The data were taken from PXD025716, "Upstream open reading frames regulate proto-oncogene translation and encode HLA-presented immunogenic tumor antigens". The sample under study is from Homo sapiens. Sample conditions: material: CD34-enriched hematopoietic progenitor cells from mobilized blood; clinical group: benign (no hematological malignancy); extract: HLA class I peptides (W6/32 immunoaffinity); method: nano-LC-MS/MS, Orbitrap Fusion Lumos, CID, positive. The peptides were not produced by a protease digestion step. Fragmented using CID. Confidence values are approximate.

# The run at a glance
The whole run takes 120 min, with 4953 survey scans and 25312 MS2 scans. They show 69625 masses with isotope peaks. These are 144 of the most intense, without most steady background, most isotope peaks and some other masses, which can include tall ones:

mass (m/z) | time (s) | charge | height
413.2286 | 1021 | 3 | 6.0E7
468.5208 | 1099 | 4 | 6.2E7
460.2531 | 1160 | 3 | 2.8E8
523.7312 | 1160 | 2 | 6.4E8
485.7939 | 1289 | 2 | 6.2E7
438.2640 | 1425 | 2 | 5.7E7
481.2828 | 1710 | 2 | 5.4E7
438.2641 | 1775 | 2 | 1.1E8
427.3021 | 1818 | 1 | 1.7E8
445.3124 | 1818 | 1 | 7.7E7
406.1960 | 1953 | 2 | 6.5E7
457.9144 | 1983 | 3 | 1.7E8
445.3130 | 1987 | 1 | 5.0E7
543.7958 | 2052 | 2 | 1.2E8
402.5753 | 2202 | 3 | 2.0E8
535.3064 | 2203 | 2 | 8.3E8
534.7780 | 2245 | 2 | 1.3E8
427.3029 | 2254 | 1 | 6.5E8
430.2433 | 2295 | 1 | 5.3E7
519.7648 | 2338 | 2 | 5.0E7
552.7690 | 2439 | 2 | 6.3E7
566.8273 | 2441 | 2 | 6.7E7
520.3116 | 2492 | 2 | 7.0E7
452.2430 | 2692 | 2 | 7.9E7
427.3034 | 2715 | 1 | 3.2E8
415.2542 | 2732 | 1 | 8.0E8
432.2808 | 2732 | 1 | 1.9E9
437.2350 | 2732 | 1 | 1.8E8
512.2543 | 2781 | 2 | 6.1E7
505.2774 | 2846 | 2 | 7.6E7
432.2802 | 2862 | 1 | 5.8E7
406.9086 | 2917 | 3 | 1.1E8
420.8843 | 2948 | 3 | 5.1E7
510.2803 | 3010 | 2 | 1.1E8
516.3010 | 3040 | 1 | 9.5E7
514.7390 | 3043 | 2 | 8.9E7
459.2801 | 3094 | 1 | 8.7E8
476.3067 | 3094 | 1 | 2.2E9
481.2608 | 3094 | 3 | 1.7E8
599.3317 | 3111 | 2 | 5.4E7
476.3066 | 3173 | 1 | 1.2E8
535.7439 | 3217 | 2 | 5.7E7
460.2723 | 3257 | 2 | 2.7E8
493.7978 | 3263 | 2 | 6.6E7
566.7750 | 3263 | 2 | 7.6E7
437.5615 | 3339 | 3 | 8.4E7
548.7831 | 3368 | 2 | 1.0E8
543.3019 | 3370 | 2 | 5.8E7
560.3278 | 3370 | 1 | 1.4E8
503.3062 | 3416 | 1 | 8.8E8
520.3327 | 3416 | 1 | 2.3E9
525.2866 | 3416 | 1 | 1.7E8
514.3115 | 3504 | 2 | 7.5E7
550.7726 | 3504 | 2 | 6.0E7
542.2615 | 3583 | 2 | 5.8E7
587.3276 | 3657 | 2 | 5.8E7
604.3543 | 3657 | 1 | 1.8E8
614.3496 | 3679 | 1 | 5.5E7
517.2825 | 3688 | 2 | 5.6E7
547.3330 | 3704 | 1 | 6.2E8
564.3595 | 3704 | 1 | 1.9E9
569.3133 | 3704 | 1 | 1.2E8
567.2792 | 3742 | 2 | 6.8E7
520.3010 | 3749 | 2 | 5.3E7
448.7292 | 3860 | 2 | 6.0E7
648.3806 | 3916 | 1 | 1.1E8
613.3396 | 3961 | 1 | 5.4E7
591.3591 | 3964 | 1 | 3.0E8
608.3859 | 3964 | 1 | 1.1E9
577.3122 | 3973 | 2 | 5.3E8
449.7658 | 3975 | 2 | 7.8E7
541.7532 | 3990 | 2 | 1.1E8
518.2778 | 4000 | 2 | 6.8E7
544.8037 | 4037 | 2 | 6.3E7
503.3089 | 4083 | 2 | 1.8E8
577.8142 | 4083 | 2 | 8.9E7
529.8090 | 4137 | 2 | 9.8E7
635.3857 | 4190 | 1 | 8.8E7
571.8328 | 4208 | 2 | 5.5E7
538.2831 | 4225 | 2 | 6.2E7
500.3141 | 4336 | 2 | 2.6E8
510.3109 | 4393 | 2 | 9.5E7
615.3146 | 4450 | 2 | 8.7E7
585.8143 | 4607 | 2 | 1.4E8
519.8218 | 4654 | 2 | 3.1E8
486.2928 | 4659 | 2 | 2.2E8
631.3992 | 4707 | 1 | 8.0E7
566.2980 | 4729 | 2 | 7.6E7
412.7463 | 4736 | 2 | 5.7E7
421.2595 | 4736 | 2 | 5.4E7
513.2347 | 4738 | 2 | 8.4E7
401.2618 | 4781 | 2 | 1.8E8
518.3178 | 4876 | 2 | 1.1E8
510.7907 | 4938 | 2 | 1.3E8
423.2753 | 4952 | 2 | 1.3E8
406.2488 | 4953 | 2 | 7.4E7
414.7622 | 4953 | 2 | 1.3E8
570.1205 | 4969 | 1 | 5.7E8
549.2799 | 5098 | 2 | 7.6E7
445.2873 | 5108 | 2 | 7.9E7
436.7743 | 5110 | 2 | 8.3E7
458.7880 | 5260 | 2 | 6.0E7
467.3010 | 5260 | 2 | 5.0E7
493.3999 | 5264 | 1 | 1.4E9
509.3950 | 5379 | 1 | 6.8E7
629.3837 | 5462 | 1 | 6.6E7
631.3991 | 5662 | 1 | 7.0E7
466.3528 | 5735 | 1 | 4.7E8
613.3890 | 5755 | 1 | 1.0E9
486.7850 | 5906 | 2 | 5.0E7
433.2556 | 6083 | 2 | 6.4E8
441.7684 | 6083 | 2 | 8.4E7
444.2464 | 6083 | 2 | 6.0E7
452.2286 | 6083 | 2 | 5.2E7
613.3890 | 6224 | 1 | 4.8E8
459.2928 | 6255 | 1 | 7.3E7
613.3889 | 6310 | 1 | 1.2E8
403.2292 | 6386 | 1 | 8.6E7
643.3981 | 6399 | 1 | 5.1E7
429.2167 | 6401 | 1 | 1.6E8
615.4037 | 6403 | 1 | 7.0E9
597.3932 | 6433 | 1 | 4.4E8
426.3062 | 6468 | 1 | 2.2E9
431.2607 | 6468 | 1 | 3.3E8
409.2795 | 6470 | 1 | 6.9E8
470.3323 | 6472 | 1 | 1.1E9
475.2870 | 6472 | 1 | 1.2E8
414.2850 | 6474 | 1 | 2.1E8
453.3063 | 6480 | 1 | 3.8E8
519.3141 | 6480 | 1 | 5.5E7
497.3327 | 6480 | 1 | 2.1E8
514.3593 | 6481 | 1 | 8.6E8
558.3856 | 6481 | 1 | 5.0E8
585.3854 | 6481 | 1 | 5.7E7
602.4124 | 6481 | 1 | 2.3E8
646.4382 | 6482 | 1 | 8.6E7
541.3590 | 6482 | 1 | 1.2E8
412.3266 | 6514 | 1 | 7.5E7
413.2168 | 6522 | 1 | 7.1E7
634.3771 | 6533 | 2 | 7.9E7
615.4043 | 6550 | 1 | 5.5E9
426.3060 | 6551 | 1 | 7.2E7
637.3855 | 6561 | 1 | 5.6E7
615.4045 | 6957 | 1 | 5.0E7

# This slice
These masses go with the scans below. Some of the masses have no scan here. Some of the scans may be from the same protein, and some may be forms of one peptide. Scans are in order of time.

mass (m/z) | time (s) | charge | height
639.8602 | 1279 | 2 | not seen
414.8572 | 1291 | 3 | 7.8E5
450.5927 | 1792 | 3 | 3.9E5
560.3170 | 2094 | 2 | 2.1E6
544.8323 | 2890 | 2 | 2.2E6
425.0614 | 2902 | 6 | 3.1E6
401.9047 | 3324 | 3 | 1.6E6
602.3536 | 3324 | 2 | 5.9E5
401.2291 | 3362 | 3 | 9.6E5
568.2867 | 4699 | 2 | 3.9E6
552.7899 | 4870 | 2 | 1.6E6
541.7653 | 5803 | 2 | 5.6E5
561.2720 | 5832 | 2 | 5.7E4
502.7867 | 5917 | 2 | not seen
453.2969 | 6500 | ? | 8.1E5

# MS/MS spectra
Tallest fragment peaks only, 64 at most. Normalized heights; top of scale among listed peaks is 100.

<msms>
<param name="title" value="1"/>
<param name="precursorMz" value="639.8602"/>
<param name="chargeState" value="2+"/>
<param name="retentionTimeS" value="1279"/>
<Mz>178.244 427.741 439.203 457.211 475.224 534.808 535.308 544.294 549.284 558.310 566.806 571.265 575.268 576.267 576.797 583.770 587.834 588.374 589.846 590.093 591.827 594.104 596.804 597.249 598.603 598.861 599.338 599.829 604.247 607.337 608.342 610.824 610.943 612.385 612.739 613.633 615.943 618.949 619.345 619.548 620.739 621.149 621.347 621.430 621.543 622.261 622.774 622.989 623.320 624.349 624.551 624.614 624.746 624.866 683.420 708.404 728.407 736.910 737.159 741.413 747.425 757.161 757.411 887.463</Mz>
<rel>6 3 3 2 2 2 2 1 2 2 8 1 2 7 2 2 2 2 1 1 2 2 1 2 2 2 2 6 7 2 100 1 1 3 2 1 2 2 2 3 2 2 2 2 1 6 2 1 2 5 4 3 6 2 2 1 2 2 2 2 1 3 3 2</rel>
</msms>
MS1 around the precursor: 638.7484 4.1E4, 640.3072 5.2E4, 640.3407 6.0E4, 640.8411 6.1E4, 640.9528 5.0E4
Best match: none found

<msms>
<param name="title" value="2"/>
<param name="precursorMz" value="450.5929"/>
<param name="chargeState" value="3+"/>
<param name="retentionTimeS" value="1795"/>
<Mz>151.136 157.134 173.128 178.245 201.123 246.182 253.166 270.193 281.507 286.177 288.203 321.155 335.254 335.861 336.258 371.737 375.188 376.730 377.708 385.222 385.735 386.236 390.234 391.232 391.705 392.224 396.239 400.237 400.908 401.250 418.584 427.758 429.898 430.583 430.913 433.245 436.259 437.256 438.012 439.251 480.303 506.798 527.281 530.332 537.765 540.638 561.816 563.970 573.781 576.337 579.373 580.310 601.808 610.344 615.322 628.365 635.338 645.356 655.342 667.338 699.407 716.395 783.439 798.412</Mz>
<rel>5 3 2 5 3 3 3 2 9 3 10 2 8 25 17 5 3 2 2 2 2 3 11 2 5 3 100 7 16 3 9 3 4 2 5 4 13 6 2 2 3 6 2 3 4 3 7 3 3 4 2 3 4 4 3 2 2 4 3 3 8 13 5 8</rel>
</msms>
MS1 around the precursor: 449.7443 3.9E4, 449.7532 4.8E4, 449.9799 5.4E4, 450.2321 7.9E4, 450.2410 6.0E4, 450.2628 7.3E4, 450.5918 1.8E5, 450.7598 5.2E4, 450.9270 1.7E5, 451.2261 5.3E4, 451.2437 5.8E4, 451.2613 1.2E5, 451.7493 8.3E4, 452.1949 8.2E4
Best match: ARLRVSSEIRY
Probability: 0.90
From: Protein Aster-A (GRAMD1A, Q96CP6)
Assignments: y9++ 561.816; b9++ 506.798; b10-NH3++ 576.337; y5 667.338; b4-NH3 480.303; y4 580.310; b5-NH3 579.373; b7-H2O++ 376.730; y2-NH3 321.155; b7++ 385.735

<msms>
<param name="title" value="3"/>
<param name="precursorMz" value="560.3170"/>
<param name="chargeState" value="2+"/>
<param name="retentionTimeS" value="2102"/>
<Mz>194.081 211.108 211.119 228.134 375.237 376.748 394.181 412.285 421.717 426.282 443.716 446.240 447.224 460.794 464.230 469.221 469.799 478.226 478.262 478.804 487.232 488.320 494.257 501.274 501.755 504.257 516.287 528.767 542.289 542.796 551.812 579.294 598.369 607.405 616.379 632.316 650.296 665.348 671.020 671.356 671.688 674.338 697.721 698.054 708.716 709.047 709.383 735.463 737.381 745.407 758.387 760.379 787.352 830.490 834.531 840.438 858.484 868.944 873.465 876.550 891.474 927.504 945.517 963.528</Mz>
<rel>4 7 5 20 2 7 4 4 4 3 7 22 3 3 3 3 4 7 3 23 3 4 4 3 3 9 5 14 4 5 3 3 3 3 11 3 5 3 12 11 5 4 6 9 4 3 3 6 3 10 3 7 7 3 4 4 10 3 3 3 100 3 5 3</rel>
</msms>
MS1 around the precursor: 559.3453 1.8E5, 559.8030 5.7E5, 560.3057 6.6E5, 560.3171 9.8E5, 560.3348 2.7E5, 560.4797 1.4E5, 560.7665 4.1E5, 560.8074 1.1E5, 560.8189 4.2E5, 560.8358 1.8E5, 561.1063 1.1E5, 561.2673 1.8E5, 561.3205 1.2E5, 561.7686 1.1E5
Best match: ARFEQLISR
Probability: 0.99
From: Pre-mRNA-splicing factor SYF1 (XAB2, Q9HCS7)
Assignments: y5 616.379; b6 745.407; b7 858.484; b4 504.257; y8-NH3++ 516.287; b8 945.517; b2-NH3 211.119; y4 488.320; b4-NH3 487.232; b5 632.316; y5-H2O 598.369; b8-H2O 927.504; a7 830.490; y3 375.237

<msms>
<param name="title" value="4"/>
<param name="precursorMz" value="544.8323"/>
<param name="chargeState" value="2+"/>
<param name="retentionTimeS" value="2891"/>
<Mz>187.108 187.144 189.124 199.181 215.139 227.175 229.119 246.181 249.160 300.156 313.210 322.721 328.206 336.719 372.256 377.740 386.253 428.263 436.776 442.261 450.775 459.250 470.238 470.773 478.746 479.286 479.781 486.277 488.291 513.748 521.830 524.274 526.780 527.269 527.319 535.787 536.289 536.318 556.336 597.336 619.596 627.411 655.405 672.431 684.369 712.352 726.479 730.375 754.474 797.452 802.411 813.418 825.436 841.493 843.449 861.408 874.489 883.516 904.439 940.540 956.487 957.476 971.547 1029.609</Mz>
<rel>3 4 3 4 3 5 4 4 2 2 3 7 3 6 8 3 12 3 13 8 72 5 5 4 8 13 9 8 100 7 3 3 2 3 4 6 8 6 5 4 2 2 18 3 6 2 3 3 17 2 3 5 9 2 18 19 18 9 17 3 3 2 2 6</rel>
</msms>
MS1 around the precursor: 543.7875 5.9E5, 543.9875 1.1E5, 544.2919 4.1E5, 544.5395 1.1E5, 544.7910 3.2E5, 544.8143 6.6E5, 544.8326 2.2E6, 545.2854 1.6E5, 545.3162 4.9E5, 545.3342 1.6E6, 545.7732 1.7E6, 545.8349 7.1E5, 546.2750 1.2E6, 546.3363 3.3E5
Best match: RRFIVVEGL
Probability: 0.99
From: Serine palmitoyltransferase 1 (SPTLC1, O15269)
Assignments: b7++ 450.775; b5-NH3 655.405; b6-NH3 754.474; b8++ 479.286; b6++ 386.253; b7-NH3 883.516; b5++ 336.719; parent-NH3++ 536.318; b4-NH3 556.336; b8-NH3++ 470.773; b5 672.431; b8-NH3 940.540; b6-NH3++ 377.740; b2 313.210; y2 189.124; b5-NH3++ 328.206; y3-H2O 300.156

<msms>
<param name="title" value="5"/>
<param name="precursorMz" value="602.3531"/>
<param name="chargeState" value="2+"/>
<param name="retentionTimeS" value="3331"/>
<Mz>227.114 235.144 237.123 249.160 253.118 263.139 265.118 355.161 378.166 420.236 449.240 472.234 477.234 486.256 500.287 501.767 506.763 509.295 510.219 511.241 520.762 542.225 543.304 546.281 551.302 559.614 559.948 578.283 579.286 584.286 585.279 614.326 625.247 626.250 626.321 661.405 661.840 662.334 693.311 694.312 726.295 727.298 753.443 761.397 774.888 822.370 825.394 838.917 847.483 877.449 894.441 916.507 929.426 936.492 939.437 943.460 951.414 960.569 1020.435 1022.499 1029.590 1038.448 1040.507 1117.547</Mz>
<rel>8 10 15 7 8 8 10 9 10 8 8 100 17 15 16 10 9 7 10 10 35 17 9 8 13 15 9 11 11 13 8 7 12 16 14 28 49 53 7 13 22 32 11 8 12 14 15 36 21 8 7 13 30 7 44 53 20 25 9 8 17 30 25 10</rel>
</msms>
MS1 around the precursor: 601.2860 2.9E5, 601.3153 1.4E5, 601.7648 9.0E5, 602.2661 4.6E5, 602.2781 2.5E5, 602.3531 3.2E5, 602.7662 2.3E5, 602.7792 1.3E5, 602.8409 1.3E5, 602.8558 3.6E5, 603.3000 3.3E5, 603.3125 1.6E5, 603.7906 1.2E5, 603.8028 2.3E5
Best match: SRIWPLYLR
Probability: 0.90
From: Pre-mRNA-splicing factor SYF1 (XAB2, Q9HCS7)
Assignments: y5 661.405; y7 960.569; y6 847.483; b8 1029.590; b7 916.507; b6 753.443; b4 543.304; b2-NH3 227.114
Probable co-eluting peptide: TYNYPVHYF/2 at m/z 602.28, with b2 265.118; b4 542.225; y5 662.334; y6 825.394; y7 939.437

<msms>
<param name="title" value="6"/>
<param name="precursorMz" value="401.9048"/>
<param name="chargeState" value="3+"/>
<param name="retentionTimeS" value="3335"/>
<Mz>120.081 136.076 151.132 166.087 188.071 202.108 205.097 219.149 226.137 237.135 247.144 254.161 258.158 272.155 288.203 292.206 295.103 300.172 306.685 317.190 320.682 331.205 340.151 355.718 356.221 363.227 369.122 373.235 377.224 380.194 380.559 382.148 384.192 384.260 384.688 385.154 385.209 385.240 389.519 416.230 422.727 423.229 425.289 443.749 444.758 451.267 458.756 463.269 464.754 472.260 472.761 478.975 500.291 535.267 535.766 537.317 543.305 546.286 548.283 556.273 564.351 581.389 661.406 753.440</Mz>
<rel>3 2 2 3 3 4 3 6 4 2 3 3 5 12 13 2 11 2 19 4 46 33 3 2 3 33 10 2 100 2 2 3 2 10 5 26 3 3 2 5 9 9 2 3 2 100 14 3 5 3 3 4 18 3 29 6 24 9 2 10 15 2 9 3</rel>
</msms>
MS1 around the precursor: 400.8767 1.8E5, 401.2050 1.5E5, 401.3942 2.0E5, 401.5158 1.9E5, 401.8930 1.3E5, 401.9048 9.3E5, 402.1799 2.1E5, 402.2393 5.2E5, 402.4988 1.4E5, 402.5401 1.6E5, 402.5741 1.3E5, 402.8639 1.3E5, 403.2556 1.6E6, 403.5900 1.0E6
The same neutral mass as scan 5, in a different charge state and at about the same time. Shared peaks include that scan's b4, b6 and y5.
Best match: SRIWPLYLR
Probability: 0.99
From: Pre-mRNA-splicing factor SYF1 (XAB2, Q9HCS7)
Assignments: b6++ 377.224; y3 451.267; b5++ 320.682; y5++ 331.205; b4 543.305; y4 564.351; b7++ 458.756; y2 288.203; b4++ 272.155; y5 661.406; y3++ 226.137; b6 753.440; int IW 300.172; imm. Y 136.076

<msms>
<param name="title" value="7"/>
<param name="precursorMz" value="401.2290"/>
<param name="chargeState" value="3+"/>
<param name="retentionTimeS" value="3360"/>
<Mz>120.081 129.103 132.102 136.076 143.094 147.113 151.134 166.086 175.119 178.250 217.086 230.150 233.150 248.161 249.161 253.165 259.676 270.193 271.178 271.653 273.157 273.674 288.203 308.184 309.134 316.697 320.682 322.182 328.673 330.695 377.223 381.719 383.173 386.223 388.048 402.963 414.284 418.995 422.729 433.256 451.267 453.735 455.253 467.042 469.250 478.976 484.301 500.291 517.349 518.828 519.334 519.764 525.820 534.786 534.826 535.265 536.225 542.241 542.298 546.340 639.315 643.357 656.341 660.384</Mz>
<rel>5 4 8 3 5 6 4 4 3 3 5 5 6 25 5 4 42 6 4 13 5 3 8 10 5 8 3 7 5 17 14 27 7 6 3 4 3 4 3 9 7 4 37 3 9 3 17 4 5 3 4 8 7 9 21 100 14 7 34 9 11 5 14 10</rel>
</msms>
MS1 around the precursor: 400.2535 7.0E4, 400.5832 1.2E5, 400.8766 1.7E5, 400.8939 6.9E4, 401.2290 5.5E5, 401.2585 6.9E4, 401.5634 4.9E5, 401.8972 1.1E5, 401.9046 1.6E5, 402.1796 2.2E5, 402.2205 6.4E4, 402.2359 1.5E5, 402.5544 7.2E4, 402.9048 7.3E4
Best match: LRYLNFFTK
Probability: 0.99
From: Proliferating cell nuclear antigen (PCNA, P12004)
Assignments: y4 542.298; y2 248.161; b5++ 330.695; y3-H2O 377.223; y5 656.341; y4++ 271.653; y5-NH3 639.315; b5 660.384; b7-NH3++ 469.250; b4 546.340; b3 433.256; b5-NH3++ 322.182; b2 270.193; y1 147.113; imm. F 120.081; y2-H2O 230.150; b5-NH3 643.357; y5++ 328.673; y1-H2O 129.103; b2-NH3 253.165; imm. Y 136.076; b4++ 273.674

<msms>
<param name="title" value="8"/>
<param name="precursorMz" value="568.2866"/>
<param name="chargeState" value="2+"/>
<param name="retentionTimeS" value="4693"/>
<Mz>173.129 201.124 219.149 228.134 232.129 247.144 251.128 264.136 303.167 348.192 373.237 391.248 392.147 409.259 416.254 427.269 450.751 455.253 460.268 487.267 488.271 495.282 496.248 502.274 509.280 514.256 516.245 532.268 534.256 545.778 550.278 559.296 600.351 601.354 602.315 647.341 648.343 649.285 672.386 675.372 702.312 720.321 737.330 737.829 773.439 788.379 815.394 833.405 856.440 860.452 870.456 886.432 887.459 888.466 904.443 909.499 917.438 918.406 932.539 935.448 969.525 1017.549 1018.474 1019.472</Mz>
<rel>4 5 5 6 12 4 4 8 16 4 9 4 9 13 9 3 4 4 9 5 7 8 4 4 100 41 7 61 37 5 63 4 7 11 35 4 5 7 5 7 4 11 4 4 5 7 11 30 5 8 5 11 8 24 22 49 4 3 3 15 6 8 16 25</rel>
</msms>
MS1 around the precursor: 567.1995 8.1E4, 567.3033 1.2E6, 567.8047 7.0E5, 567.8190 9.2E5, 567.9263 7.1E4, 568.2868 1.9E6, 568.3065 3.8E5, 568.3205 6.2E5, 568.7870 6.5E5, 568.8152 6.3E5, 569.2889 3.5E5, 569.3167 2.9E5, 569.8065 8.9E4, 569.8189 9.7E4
Best match: SIFGEDALANV
Probability: 0.99
From: Coatomer subunit beta (COPB1, P53618)
Assignments: b5 534.256; y6 602.315; b8 833.405; b9 904.443; y3 303.167; y9 935.448; y2 232.129; b8-H2O 815.394; b9-H2O 886.432; b7 720.321; y4 416.254; y8 788.379; b5-H2O 516.245; b6 649.285; b2 201.124; b7-H2O 702.312; y9-H2O 917.438; b3 348.192; a2 173.129
Probable co-eluting peptide: VQPPHLFLW/2 at m/z 568.82, with b2 228.134; b5 559.296; b6 672.386; y7 909.499; b8 932.539

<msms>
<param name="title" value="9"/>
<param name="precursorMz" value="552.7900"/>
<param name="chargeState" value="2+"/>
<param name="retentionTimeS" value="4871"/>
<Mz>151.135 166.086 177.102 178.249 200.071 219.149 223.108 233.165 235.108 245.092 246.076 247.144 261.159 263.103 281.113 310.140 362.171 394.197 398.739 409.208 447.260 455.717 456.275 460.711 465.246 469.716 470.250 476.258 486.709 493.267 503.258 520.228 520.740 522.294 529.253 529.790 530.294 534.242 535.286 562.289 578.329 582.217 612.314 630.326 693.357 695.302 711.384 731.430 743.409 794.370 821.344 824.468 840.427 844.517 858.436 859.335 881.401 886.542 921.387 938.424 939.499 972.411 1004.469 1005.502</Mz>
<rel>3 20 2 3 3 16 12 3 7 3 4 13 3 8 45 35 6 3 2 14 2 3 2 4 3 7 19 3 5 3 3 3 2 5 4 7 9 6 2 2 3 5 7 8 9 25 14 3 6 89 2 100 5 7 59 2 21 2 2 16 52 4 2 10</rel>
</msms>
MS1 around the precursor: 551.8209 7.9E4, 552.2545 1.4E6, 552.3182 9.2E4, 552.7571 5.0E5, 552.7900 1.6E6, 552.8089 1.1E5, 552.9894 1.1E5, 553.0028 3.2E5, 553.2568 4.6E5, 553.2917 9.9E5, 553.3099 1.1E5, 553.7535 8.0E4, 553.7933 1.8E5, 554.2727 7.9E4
Best match: VFDIHVIDF
Probability: 0.99
From: Peptidyl-prolyl cis-trans isomerase FKBP9 (FKBP9, O95302)
Assignments: b7 824.468; y7 858.436; b8 939.499; y2 281.113; y1 166.086; b8++ 470.250; a2 219.149; b6 711.384; b2 247.144; y8 1005.502; y2-H2O 263.103; y5 630.326; b5 612.314; y6 743.409; b3 362.171; y7-H2O 840.427; y4 493.267; int DIHV 465.246; y8++ 503.258; y3 394.197

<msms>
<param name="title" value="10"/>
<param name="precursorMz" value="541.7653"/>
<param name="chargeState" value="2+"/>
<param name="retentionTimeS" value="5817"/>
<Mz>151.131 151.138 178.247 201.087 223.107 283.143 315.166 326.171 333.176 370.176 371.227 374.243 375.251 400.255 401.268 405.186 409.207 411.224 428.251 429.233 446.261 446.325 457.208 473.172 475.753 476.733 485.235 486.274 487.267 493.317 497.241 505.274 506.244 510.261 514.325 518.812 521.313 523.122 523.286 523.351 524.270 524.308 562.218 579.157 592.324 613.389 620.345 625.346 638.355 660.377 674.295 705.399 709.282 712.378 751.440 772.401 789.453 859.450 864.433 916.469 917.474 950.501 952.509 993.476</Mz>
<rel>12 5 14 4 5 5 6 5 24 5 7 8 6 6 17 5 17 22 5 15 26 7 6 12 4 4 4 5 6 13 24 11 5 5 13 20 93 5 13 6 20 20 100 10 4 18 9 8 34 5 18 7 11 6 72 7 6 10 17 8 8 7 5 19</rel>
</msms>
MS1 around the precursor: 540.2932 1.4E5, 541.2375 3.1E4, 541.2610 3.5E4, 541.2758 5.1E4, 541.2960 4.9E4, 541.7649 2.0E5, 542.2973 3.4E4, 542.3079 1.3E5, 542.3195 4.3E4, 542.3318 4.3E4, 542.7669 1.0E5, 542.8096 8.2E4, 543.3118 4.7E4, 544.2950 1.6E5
Best match: FLLFPDMEA
Probability: 0.99
From: Complement C1q subcomponent subunit B (C1QB, P02746)
Assignments: y5 562.218; b4 521.313; b8 993.476; b7 864.433; a4 493.317; int PDME 473.172; y6 709.282; b3 374.243; y2-H2O 201.087
Probable co-eluting peptide: YLFTIINSL/2 at m/z 542.31, with y3 333.176; y4 446.261; b5 638.355; b6 751.440; b8 952.509

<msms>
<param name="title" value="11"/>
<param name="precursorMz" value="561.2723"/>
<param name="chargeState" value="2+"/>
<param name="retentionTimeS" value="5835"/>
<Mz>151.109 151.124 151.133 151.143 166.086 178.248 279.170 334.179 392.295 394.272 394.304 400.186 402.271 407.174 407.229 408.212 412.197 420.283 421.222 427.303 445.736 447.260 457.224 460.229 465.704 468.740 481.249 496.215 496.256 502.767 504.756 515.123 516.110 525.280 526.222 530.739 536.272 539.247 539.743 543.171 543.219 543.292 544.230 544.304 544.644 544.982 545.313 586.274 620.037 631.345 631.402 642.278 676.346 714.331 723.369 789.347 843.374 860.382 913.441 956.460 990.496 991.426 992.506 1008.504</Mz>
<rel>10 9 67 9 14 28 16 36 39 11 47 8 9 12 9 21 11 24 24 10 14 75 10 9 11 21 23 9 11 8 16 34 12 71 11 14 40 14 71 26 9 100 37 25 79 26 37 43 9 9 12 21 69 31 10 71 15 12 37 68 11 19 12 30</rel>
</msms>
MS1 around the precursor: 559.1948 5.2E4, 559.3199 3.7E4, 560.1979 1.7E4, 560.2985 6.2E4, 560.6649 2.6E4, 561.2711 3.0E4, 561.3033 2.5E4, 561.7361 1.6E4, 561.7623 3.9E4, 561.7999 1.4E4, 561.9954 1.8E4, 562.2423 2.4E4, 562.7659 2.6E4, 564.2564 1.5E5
Best match: DELDIQELF
Probability: 0.98
From: Erythroid differentiation-related factor 1 (EDRF1, Q3B7T1)
Assignments: b8 956.460; b5 586.274; y4 536.272; b6 714.331; y3 408.212; y2 279.170; b7 843.374; y1 166.086; y5-H2O 631.345

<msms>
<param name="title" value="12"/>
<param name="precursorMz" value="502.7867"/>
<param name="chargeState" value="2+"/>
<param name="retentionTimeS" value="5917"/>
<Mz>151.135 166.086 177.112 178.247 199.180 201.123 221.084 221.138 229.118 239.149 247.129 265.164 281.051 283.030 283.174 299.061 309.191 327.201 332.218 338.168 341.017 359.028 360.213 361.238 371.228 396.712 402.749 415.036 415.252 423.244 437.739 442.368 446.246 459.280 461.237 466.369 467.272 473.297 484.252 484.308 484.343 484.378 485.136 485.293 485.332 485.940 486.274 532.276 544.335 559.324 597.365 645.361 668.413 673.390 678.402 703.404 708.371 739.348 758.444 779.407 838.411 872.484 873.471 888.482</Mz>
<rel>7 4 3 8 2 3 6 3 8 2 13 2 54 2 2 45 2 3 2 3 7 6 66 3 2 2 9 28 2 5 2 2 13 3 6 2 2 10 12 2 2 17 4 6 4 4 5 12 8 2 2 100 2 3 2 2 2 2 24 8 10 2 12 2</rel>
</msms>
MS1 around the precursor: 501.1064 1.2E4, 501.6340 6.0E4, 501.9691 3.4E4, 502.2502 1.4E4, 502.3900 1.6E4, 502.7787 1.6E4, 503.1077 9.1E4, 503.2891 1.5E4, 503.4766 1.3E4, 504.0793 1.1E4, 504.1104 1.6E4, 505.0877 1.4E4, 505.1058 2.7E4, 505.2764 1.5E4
Best match: VFDVALLDL
Probability: 0.90
From: Peptidyl-prolyl cis-trans isomerase FKBP9 (FKBP9, O95302)
Assignments: b6 645.361; y3 360.213; b7 758.444; y2 247.129; b8 873.471; b5 532.276; y4 473.297; y5 544.335; y2-H2O 229.118; b4 461.237

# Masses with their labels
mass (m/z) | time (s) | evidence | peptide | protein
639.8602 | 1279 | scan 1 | unknown | -
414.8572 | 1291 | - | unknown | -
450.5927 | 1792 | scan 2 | ARLRVSSEIRY | GRAMD1A
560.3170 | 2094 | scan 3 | ARFEQLISR | XAB2
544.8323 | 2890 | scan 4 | RRFIVVEGL | SPTLC1
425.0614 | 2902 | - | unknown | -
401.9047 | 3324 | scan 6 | SRIWPLYLR | XAB2
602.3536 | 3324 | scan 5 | SRIWPLYLR | XAB2
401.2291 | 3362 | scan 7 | LRYLNFFTK | PCNA
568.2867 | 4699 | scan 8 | SIFGEDALANV | COPB1
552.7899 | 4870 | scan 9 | VFDIHVIDF | FKBP9
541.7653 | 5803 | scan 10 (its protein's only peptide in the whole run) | FLLFPDMEA | C1QB (rests on one peptide)
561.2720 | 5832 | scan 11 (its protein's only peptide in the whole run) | DELDIQELF | EDRF1 (rests on one peptide)
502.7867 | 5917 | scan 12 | VFDVALLDL | FKBP9
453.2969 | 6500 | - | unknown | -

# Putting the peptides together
- Scans 3, 5 and 6: 2 peptides of Pre-mRNA-splicing factor SYF1 (XAB2, Q9HCS7). These scans cover residues 146-154 and 332-340 of its 855 residues.
- Scans 9 and 12: 2 peptides of Peptidyl-prolyl cis-trans isomerase FKBP9 (FKBP9, O95302). These scans cover residues 245-253 and 356-364 of its 570 residues.